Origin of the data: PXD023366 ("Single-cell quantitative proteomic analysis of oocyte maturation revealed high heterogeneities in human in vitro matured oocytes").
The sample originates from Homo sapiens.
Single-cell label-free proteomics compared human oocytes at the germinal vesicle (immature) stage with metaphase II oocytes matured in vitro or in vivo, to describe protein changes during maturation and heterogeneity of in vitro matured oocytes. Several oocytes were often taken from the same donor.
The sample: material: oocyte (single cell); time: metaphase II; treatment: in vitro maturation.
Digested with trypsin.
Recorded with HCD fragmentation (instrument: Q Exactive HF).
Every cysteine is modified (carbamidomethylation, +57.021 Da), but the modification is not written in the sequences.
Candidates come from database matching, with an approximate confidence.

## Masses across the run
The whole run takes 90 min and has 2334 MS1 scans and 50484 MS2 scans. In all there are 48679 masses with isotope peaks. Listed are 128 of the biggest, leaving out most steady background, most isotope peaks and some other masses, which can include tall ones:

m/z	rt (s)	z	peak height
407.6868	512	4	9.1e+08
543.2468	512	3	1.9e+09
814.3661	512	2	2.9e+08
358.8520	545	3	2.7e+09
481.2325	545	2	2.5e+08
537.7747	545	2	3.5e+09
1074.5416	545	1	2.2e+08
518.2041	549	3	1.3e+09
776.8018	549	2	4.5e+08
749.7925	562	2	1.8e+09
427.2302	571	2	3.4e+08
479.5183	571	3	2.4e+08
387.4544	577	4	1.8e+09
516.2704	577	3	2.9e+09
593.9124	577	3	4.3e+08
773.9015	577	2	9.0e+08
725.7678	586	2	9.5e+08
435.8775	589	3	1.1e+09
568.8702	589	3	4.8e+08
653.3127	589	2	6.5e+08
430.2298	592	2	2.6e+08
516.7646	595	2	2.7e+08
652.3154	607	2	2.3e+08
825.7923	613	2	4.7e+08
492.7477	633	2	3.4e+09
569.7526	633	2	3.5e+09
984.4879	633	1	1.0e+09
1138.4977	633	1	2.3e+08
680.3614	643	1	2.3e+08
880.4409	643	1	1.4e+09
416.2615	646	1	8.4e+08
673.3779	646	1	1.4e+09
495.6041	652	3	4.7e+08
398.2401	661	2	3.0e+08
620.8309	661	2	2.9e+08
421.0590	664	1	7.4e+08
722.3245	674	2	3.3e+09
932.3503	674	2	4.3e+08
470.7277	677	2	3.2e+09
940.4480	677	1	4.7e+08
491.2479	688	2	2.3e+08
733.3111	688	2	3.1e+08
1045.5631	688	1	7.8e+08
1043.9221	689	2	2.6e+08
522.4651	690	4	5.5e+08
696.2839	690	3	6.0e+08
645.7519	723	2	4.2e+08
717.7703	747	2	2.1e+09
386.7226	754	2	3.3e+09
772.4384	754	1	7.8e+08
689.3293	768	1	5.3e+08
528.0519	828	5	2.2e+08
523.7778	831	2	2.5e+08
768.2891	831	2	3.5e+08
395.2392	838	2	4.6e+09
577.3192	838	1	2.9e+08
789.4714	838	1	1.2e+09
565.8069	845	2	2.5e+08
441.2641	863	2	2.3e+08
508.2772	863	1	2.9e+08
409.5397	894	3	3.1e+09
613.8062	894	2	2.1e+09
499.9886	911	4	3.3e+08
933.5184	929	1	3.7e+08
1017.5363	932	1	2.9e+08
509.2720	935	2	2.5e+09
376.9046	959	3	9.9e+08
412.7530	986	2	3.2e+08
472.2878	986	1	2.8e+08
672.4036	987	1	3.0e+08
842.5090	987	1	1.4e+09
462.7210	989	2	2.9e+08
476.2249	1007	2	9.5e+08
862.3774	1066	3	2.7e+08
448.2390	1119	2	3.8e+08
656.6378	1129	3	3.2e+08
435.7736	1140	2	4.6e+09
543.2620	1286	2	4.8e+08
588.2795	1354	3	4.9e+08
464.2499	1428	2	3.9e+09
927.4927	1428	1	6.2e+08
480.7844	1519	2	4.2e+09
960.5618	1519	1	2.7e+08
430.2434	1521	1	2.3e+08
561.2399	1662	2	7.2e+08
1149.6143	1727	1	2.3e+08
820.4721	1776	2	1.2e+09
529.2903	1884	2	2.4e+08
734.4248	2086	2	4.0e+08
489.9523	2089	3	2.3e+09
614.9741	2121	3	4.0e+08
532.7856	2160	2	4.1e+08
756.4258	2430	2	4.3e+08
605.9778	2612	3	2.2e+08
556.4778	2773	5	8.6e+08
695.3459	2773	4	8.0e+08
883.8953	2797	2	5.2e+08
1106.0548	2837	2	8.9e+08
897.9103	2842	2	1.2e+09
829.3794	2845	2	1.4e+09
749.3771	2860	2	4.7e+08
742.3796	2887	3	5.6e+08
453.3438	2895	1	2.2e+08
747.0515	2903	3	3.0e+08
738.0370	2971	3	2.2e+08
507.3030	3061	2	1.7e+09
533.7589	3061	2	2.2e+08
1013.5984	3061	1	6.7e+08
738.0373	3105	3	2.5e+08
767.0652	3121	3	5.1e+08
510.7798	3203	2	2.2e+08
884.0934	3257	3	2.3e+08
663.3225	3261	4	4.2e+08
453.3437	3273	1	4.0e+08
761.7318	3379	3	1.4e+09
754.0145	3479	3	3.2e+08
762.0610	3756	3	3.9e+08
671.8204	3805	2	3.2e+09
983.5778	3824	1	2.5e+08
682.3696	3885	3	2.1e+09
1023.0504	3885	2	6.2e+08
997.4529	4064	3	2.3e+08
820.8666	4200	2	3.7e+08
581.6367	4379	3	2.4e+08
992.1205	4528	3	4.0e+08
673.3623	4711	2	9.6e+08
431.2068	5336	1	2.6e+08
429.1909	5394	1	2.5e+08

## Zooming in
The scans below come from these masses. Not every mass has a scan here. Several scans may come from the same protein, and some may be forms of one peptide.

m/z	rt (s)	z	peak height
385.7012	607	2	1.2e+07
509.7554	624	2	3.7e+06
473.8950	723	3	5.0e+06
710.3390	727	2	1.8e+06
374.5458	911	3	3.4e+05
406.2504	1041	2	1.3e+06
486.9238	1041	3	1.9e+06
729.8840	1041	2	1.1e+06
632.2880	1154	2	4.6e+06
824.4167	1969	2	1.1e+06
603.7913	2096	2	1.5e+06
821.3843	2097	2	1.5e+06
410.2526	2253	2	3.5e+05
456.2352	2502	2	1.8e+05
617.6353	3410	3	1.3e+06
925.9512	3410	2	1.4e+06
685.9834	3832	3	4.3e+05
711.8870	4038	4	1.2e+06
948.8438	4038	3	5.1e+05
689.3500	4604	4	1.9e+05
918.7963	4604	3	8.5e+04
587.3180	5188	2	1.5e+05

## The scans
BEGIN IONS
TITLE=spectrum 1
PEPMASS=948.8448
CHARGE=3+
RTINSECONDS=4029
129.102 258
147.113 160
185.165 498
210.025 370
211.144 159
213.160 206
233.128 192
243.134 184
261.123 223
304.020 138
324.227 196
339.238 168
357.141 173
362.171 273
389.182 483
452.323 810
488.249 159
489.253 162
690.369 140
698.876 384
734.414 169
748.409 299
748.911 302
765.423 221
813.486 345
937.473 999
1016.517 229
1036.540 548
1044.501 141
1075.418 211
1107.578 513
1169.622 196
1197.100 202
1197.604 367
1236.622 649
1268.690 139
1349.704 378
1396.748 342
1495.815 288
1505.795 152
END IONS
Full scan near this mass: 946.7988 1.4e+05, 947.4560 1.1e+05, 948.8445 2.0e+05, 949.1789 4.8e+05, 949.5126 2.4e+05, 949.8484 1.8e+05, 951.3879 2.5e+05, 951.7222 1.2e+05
Peptide candidates:
  KPLLPYTPGSDVAGVIEAVGDNASAFKK - 0.99
Fragment matches: 129.102 is y1-H2O+ | 147.113 is y1+ | 185.165 is internal VI-CO | 211.144 is internal PL | 213.160 is internal VI | 233.128 is internal PY-CO | 243.134 is internal IE | 261.123 is internal PY | 324.227 is internal PLL | 339.238 is b3+ | 357.141 is internal PGSD | 362.171 is internal PYT | 452.323 is b4+ | 690.369 is b14-NH3++ | 698.876 is b14++ | 748.409 is b15++ | 748.911 is b15++ isotope | 765.423 is y7+ | 813.486 is b7+ | 937.473 is y9+ | 1016.517 is y21++ | 1036.540 is y10+ | 1107.578 is y11+ | 1169.622 is b11+ | 1197.100 is y24++ | 1197.604 is y24++ isotope | 1236.622 is y12+ | 1268.690 is b12+ | 1349.704 is y13+ | 1396.748 is b14+ | 1495.815 is b15+ | 1505.795 is y15+

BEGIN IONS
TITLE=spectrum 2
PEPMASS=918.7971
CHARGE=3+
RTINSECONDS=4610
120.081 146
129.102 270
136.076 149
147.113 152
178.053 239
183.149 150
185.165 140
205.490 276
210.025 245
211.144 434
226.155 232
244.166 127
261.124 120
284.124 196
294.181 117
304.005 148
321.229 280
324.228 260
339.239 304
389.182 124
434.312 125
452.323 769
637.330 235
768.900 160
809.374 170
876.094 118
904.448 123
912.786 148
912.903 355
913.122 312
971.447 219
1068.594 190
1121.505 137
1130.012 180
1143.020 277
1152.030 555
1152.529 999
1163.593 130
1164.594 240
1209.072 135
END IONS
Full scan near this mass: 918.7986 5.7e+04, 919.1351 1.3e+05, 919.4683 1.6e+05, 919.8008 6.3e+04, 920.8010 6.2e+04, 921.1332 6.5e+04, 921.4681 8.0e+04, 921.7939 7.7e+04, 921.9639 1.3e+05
Peptide candidates:
  KPLLPYTPGSDVAGVIEAVGDNASAFK and a potassium ion in place of a proton (+37.956 Da), position not fixed by the fragments - 0.40
Fragment matches: 120.081 is imm. F | 129.102 is y1-H2O+ | 136.076 is imm. Y | 147.113 is y1+ | 183.149 is internal PL-CO | 211.144 is internal PL | 226.155 is b2+ | 261.124 is internal PY | 294.181 is y2+ | 321.229 is b3-H2O+ | 324.228 is internal PLL | 339.239 is b3+ | 434.312 is b4-H2O+ | 452.323 is b4+ | 637.330 is y6+ | 809.374 is y8+ | 876.094 is y26+++ | 912.786 is prec-H2O+++ | 913.122 is prec-NH3+++ | 971.447 is y20++ | 1143.020 is y23-H2O++ | 1152.030 is y23++ | 1152.529 is y23++ isotope

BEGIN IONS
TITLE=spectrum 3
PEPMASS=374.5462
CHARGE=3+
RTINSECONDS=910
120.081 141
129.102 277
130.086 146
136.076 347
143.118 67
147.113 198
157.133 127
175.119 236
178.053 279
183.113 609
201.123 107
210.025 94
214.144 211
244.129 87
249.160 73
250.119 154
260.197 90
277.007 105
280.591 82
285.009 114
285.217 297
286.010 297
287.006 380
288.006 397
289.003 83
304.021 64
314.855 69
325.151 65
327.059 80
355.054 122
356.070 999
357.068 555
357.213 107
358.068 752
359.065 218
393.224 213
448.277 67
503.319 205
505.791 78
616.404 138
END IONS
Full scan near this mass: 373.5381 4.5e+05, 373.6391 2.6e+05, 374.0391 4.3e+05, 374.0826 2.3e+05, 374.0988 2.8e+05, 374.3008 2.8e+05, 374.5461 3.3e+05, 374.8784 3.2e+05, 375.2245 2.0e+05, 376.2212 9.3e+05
Peptide candidates:
  EVNYIDKIK - 0.90
Fragment matches: 129.102 is y1-H2O+ | 130.086 is y1-NH3+ | 136.076 is imm. Y | 147.113 is y1+ | 201.123 is a2+ | 260.197 is y2+ | 325.151 is b3-H2O+ | 503.319 is y4+ | 616.404 is y5+

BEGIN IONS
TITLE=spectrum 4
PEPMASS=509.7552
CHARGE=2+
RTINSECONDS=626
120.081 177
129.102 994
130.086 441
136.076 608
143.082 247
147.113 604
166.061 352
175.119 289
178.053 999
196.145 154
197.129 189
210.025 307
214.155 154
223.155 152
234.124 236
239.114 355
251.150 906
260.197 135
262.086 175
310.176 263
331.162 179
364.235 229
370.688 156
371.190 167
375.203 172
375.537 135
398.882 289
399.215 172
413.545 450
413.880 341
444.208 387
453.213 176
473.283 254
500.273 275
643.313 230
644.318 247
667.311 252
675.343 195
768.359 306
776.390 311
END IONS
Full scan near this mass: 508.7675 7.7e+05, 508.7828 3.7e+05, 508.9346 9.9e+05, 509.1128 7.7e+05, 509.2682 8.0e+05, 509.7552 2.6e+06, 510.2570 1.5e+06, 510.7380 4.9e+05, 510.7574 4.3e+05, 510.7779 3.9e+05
Peptide candidates:
  IHTPMEYK - 0.99
Fragment matches: 129.102 is y1-H2O+ | 130.086 is y1-NH3+ | 136.076 is imm. Y | 147.113 is y1+ | 223.155 is a2+ | 251.150 is b2+ | 310.176 is y2+ | 444.208 is y7-H2O++ | 453.213 is y7++ | 667.311 is y5+ | 768.359 is y6+

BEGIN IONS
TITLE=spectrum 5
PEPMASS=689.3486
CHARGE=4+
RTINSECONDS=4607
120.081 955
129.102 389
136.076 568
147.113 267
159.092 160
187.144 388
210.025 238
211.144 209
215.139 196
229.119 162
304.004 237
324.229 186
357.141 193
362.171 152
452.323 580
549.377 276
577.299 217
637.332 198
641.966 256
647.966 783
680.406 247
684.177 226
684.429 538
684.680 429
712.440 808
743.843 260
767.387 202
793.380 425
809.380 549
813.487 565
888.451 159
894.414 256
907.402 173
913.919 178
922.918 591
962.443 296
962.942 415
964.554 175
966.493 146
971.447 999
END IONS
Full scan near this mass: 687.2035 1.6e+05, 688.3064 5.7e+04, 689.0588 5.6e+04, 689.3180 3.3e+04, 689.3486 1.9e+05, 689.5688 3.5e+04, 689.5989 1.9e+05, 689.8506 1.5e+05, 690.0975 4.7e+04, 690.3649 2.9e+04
Peptide candidates:
  KPLLPYTPGSDVAGVIEAVGDNASAFK and a calcium ion in place of two protons (+37.947 Da), position not fixed by the fragments - 0.40
Fragment matches: 120.081 is imm. F | 129.102 is y1-H2O+ | 136.076 is imm. Y | 147.113 is y1+ | 211.144 is internal PL | 324.229 is internal PLL | 357.141 is internal PGSD | 362.171 is internal PYT | 452.323 is b4+ | 549.377 is b5+ | 637.332 is y6+ | 712.440 is b6+ | 743.843 is y15++ | 793.380 is y16++ | 809.380 is y8+ | 813.487 is b7+ | 888.451 is b17++ | 894.414 is y18++ | 913.919 is y19-H2O++ | 922.918 is y19++ | 962.942 is y20-NH3++ | 971.447 is y20++

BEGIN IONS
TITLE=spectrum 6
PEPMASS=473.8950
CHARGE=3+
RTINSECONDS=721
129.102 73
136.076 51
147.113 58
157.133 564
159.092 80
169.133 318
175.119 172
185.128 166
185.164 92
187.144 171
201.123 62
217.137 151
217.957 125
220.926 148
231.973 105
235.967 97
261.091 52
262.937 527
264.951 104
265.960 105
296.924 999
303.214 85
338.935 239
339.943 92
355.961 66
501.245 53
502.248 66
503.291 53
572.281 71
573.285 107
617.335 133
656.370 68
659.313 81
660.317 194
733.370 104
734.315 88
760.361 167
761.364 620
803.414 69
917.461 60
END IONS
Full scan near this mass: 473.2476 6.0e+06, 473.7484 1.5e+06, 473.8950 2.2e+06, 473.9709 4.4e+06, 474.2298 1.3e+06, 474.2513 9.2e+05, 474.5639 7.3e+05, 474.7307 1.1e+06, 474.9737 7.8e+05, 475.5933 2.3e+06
Peptide candidates:
  LMEENWNAEKR - 0.90
Fragment matches: 159.092 is imm. W | 175.119 is y1+ | 217.137 is a2+ | 303.214 is y2+ | 503.291 is y4+ | 617.335 is y5+ | 803.414 is y6+ | 917.461 is y7+

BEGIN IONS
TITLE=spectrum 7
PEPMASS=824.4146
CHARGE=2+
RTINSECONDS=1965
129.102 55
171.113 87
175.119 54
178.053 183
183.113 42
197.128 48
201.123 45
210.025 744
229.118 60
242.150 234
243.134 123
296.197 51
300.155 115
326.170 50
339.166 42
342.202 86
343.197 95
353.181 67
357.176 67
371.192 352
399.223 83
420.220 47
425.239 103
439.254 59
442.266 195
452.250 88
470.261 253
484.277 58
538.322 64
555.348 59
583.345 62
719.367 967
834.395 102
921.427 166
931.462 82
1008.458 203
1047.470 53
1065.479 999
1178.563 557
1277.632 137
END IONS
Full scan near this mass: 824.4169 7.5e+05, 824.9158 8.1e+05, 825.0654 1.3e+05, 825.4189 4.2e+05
Peptide candidates:
  AGLEVLGSSDPTTSASR - 0.99
Fragment matches: 171.113 is internal GL | 175.119 is y1+ | 201.123 is internal EV-CO | 229.118 is internal EV | 242.150 is b3+ | 243.134 is internal LE | 300.155 is internal GLE | 342.202 is internal LEV | 343.197 is a4+ | 353.181 is b4-H2O+ | 371.192 is b4+ | 399.223 is internal GLEV | 420.220 is y4+ | 442.266 is a5+ | 452.250 is b5-H2O+ | 470.261 is b5+ | 555.348 is a6+ | 583.345 is b6+ | 719.367 is y7+ | 834.395 is y8+ | 921.427 is y9+ | 1008.458 is y10+ | 1047.470 is y11-H2O+ | 1065.479 is y11+ | 1178.563 is y12+ | 1277.632 is y13+

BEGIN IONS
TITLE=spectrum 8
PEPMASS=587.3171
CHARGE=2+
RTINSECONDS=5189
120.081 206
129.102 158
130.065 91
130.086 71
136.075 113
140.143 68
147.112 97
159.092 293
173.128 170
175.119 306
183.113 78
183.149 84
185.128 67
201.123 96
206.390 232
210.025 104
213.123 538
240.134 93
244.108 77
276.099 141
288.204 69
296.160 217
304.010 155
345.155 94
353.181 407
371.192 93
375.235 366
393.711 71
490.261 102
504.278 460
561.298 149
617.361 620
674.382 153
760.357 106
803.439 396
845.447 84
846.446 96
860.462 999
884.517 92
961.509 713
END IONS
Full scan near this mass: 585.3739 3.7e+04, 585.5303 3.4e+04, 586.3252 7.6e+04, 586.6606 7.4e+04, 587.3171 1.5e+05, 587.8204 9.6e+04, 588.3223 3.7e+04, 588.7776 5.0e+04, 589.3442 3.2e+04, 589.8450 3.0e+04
Peptide candidates:
  [+42.0106]-AVTGWLESLR - 0.99
Fragment matches: 159.092 is imm. W | 173.128 is internal VT-CO | 175.119 is y1+ | 183.113 is internal VT-H2O | 185.128 is a2+ | 201.123 is internal VT | 213.123 is b2+ | 244.108 is internal GW | 288.204 is y2+ | 296.160 is b3-H2O+ | 345.155 is internal TGW | 353.181 is b4-H2O+ | 371.192 is b4+ | 375.235 is y3+ | 393.711 is y6-NH3++ | 504.278 is y4+ | 617.361 is y5+ | 803.439 is y6+ | 860.462 is y7+ | 961.509 is y8+

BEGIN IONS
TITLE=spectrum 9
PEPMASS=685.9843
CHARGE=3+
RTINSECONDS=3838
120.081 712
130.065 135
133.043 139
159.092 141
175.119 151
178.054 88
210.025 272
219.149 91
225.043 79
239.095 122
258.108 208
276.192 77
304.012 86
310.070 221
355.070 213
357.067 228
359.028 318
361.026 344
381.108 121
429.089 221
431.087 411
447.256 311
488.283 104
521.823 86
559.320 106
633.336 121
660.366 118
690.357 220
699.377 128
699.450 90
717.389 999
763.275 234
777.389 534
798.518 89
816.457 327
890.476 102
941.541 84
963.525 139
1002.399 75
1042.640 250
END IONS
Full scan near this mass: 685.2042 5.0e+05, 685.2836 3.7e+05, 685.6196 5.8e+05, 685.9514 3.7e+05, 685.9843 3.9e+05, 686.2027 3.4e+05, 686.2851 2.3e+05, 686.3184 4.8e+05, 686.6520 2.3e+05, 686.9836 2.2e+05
Peptide candidates:
  ICCAEELGCFVGTAEALR - 0.90
Fragment matches: 120.081 is imm. F | 133.043 is imm. C(cam) | 175.119 is y1+ | 488.283 is y4+ | 559.320 is y5+ | 660.366 is y6+ | 699.377 is y7-H2O+ | 717.389 is y7+ | 763.275 is b6+ | 816.457 is y8+ | 963.525 is y9+

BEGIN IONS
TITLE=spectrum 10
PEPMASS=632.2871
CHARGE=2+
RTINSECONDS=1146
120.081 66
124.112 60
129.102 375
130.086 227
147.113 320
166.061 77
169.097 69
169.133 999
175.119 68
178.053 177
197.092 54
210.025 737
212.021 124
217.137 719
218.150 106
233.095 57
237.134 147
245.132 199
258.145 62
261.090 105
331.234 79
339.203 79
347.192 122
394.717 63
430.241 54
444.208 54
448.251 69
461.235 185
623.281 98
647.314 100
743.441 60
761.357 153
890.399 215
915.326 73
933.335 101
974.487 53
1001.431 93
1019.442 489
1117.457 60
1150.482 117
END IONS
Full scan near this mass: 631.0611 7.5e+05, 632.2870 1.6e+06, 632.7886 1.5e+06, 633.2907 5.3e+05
Against scan 6, the neutral mass is about 156.10 Da lighter. Shifted by that mass: that scan's y2+ to 147.113 (y1+ here), y4+ to 347.192 (y3+ here), y5+ to 461.235 (y4+ here), y6+ to 647.314 (y5+ here), y7+ to 761.357 (y6+ here).
Peptide candidates:
  LMEENWNAEK - 0.99
Fragment matches: 129.102 is y1-H2O+ | 130.086 is y1-NH3+ | 147.113 is y1+ | 217.137 is a2+ | 233.095 is internal ME-CO | 245.132 is b2+ | 258.145 is y2-H2O+ | 261.090 is internal ME | 347.192 is y3+ | 444.208 is y4-NH3+ | 461.235 is y4+ | 623.281 is prec-H2O++ | 647.314 is y5+ | 761.357 is y6+ | 890.399 is y7+ | 1001.431 is y8-H2O+ | 1019.442 is y8+ | 1117.457 is b9+ | 1150.482 is y9+

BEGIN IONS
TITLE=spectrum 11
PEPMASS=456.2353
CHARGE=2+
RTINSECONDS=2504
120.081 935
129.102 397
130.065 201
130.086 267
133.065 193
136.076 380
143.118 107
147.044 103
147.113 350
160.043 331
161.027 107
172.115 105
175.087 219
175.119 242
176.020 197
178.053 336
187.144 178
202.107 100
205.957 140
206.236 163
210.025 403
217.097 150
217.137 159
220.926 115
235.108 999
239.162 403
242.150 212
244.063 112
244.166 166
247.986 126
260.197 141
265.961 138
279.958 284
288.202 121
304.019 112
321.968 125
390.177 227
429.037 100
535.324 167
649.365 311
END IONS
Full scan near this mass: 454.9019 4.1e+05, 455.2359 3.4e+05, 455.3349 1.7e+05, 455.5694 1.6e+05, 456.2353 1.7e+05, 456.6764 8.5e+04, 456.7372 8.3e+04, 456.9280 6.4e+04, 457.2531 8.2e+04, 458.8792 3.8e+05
Peptide candidates:
  DFNQFIK - 0.60
  DFNFQLK - 0.10
Fragment matches, assuming the first: 120.081 is imm. F | 129.102 is y1-H2O+ | 130.086 is y1-NH3+ | 147.113 is y1+ | 235.108 is a2+ | 260.197 is y2+ | 390.177 is internal FNQ | 535.324 is y4+ | 649.365 is y5+

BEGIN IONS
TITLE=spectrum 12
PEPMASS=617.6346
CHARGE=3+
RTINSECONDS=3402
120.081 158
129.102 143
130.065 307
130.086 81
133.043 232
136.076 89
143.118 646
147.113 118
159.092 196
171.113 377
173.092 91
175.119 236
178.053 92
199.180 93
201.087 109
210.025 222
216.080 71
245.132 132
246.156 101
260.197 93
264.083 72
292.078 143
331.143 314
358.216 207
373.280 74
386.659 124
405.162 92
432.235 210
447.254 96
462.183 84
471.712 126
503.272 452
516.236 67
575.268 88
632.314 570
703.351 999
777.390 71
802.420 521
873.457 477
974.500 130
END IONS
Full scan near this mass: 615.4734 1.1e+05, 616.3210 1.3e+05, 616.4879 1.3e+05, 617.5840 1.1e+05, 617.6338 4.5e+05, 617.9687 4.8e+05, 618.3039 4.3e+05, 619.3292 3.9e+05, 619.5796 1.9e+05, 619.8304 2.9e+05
Peptide candidates:
  AVCMLSNTTAVAEAWAR - 0.99
Fragment matches: 133.043 is imm. C(cam) | 143.118 is a2+ | 159.092 is imm. W | 171.113 is b2+ | 173.092 is internal TA | 175.119 is y1+ | 201.087 is internal AE | 245.132 is internal ML | 246.156 is y2+ | 264.083 is internal CM-CO | 292.078 is internal CM | 331.143 is b3+ | 405.162 is internal CML | 432.235 is y3+ | 462.183 is b4+ | 503.272 is y4+ | 575.268 is b5+ | 632.314 is y5+ | 703.351 is y6+ | 802.420 is y7+ | 873.457 is y8+ | 974.500 is y9+

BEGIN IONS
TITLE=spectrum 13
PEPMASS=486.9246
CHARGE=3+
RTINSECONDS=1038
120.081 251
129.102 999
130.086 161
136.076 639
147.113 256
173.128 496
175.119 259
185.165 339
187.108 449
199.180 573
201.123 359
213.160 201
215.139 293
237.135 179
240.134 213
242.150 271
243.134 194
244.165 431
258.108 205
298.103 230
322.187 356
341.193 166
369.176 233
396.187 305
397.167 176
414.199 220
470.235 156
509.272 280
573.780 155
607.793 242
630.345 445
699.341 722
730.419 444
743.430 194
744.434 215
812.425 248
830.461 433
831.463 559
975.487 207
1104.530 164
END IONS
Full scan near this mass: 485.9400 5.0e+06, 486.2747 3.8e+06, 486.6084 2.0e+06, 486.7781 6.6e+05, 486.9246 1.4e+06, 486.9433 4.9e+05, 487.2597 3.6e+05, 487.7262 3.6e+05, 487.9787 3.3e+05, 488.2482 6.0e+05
Peptide candidates:
  ILQEYITQEGHK - 0.99
Fragment matches: 129.102 is y1-H2O+ | 130.086 is y1-NH3+ | 136.076 is imm. Y | 147.113 is y1+ | 199.180 is a2+ | 341.193 is y3+ | 470.235 is y4+ | 607.793 is y10-H2O++ | 699.341 is y6+ | 812.425 is y7+ | 975.487 is y8+ | 1104.530 is y9+
Looks chimeric with: QGEVIVSIEEKPK (3+, m/z 485.94): 244.165 is y2+ | 414.199 is b4+ | 630.345 is y5+ | 743.430 is y6+ | 830.461 is y7+

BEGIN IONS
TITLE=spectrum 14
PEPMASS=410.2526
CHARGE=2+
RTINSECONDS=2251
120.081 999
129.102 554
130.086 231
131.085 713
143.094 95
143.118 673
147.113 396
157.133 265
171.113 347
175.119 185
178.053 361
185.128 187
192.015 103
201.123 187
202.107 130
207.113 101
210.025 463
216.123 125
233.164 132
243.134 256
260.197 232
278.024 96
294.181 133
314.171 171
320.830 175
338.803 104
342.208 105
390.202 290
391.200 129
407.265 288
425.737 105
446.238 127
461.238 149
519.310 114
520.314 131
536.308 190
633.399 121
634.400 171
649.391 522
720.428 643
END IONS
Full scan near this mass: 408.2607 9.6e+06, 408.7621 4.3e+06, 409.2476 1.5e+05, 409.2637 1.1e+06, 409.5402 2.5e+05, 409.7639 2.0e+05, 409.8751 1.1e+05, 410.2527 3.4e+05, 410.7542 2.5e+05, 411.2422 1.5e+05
Peptide candidates:
  VALEFLK - 0.99
Fragment matches: 120.081 is imm. F | 129.102 is y1-H2O+ | 130.086 is y1-NH3+ | 143.118 is a2+ | 147.113 is y1+ | 157.133 is internal AL-CO | 171.113 is b2+ | 185.128 is internal AL | 243.134 is internal LE | 260.197 is y2+ | 314.171 is internal ALE | 390.202 is internal LEF | 407.265 is y3+ | 461.238 is internal ALEF | 536.308 is y4+ | 649.391 is y5+ | 720.428 is y6+

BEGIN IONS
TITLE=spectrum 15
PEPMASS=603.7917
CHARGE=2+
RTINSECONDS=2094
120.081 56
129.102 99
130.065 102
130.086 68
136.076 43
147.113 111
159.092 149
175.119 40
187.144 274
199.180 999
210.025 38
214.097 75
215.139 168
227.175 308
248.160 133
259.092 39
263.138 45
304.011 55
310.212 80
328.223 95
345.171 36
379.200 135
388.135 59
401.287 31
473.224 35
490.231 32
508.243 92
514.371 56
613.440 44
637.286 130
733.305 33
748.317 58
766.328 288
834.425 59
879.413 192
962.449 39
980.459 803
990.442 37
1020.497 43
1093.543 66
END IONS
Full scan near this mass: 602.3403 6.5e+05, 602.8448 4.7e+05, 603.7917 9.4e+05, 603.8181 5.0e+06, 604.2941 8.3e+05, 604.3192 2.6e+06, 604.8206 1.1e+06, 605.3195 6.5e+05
Peptide candidates:
  WWEQTDLTK - 0.90
Fragment matches: 129.102 is y1-H2O+ | 130.086 is y1-NH3+ | 147.113 is y1+ | 159.092 is imm. W | 248.160 is y2+ | 345.171 is a2+ | 834.425 is y7+ | 1020.497 is y8+
Looks chimeric with: LITLEEEMTK (2+, m/z 603.82): 227.175 is b2+ | 328.223 is b3+ | 379.200 is y3+ | 508.243 is y4+ | 637.286 is y5+ | 766.328 is y6+ | 879.413 is y7+ | 980.459 is y8+ | 1093.543 is y9+

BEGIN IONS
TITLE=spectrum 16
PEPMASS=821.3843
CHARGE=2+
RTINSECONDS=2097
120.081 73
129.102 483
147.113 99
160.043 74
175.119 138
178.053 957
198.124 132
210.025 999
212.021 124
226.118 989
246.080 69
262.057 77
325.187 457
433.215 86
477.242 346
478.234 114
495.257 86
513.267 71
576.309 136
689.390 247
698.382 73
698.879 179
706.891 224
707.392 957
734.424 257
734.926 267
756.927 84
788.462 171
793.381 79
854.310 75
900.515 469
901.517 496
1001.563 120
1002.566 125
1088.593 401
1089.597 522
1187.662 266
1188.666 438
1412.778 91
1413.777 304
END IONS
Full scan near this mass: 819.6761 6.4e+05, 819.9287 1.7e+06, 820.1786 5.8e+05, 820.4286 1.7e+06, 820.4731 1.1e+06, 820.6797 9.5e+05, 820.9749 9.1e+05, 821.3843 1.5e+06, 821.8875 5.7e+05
Peptide candidates:
  KSDIDEIVLVGGSTR with an iron(III) ion in place of three protons (+52.911 Da); the site is not settled - 0.40
Fragment matches: 175.119 is y1+ | 198.124 is b2-H2O+ | 477.242 is y5+ | 576.309 is y6+ | 689.390 is y7+ | 788.462 is y8+ | 854.310 is b7+

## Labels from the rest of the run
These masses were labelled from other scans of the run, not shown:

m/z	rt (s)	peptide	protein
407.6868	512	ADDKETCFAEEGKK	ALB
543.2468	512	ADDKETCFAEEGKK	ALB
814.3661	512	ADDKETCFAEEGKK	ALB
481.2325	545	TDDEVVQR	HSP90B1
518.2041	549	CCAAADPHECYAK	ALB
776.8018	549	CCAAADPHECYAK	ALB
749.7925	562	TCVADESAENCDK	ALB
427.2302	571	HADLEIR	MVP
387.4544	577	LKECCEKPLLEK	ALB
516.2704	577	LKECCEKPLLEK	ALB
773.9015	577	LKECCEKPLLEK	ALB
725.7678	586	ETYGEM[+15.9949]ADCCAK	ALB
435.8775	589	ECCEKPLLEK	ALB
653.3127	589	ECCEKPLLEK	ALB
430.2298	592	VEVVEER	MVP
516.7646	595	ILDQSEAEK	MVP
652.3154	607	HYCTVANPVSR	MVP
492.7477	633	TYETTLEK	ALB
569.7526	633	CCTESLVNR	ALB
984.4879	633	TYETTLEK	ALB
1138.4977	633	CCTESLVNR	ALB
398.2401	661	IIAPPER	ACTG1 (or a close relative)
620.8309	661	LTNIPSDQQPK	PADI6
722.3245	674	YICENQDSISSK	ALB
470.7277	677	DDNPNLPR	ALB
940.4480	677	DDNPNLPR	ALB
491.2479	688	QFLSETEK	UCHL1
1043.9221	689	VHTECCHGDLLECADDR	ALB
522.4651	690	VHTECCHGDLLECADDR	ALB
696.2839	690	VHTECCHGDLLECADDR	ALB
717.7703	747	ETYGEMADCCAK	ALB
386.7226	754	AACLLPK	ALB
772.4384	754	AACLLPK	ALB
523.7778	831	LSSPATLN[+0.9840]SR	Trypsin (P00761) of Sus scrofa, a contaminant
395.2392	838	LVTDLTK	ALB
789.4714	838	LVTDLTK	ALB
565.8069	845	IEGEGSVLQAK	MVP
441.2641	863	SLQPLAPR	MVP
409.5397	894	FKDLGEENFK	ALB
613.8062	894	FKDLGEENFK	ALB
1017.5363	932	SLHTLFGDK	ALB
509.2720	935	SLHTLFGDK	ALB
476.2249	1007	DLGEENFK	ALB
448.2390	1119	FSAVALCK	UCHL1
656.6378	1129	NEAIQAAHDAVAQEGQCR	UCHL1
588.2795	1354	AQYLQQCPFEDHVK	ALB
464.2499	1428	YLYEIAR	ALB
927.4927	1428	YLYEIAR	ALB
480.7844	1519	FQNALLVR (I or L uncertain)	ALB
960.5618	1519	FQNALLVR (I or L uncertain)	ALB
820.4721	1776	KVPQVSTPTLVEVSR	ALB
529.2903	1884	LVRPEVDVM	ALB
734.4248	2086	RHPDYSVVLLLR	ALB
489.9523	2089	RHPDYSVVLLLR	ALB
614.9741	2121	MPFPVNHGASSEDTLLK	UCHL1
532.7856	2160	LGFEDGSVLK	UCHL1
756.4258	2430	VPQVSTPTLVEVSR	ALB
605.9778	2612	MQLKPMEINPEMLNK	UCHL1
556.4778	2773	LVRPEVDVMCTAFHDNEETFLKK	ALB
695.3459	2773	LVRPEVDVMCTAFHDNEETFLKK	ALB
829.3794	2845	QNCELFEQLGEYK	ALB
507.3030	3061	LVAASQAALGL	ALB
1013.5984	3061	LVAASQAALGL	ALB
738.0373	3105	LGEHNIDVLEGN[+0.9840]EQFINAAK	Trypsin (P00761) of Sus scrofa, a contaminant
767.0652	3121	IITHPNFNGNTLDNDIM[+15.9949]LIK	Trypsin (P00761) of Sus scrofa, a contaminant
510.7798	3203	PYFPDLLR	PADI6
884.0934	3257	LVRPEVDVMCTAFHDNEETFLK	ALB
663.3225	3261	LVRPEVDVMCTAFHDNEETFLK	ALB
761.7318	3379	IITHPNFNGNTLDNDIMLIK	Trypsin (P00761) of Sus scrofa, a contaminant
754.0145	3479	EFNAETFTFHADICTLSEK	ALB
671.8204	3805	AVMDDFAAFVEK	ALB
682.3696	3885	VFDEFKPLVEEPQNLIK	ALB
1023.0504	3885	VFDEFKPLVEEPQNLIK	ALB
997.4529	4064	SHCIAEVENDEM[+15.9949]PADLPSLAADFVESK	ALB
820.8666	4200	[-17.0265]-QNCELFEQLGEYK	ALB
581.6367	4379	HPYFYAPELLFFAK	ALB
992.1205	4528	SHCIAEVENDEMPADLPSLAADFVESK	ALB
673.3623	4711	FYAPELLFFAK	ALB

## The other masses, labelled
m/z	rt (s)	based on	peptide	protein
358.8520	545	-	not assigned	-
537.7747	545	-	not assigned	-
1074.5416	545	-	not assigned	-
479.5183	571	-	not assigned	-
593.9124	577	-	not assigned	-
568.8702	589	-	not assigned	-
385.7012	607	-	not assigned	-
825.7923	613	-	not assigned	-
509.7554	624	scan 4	IHTPMEYK	IDH3B
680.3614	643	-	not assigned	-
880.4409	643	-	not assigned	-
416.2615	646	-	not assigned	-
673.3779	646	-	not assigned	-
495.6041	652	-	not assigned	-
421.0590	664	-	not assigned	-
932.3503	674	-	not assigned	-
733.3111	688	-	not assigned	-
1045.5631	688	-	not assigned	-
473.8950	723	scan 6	LMEENWNAEKR	ZP3
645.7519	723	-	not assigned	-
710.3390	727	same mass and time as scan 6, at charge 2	LMEENWNAEKR	ZP3
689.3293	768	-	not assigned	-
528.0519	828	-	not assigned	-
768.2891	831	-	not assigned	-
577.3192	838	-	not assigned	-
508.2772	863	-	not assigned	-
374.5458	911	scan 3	EVNYIDKIK	CRYZ
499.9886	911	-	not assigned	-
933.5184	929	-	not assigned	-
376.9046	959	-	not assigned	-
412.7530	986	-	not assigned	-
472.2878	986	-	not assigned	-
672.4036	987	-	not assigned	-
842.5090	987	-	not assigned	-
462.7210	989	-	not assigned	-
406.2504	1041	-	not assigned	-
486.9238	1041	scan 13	ILQEYITQEGHK	AP1M1
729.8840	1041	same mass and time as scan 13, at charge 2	ILQEYITQEGHK	AP1M1
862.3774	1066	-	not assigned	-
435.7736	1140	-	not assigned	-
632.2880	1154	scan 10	LMEENWNAEK	ZP3
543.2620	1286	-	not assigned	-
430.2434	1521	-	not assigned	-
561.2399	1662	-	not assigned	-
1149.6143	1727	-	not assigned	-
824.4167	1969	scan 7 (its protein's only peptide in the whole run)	AGLEVLGSSDPTTSASR	DLGAP5 (rests on one peptide)
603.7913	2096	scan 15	WWEQTDLTK	LRRC40
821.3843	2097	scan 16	KSDIDEIVLVGGSTR, carrying an iron(III) ion in place of three protons (+52.911 Da) at an undetermined site (only a guess)	HSPA5, if the peptide is right
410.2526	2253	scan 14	VALEFLK	METTL21A
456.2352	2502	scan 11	DFNQFIK (uncertain)	-
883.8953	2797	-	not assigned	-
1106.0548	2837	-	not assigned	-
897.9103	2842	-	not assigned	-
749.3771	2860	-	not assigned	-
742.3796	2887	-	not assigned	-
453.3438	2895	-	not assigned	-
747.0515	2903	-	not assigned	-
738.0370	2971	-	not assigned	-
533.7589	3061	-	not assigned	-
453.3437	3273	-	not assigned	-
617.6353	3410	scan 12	AVCMLSNTTAVAEAWAR	TUBA1C
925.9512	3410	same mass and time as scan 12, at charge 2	AVCMLSNTTAVAEAWAR	TUBA1C
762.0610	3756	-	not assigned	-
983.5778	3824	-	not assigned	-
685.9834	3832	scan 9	ICCAEELGCFVGTAEALR	OXT
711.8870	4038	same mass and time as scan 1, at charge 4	KPLLPYTPGSDVAGVIEAVGDNASAFKK	CRYZ
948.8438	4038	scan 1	KPLLPYTPGSDVAGVIEAVGDNASAFKK	CRYZ
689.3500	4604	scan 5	KPLLPYTPGSDVAGVIEAVGDNASAFK + a calcium ion in place of two protons (+37.947 Da) (site open) (only a guess)	CRYZ, if the peptide is right
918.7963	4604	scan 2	KPLLPYTPGSDVAGVIEAVGDNASAFK, carrying a potassium ion in place of a proton (+37.956 Da) at an undetermined site (only a guess)	CRYZ, if the peptide is right
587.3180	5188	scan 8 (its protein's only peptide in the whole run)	[+42.0106]-AVTGWLESLR	DPCD (rests on one peptide)
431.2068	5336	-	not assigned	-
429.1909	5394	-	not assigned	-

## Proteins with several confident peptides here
- Scans 1 and 3: 2 peptides of Quinone oxidoreductase (CRYZ, Q08257). These scans cover residues 62-89 and 202-210 of its 329 residues. Scans 2 and 5 may belong here too.
- Scans 6 and 10: 2 peptides of Zona pellucida sperm-binding protein 3 (ZP3, P21754). These scans cover residues 176-186 of its 424 residues.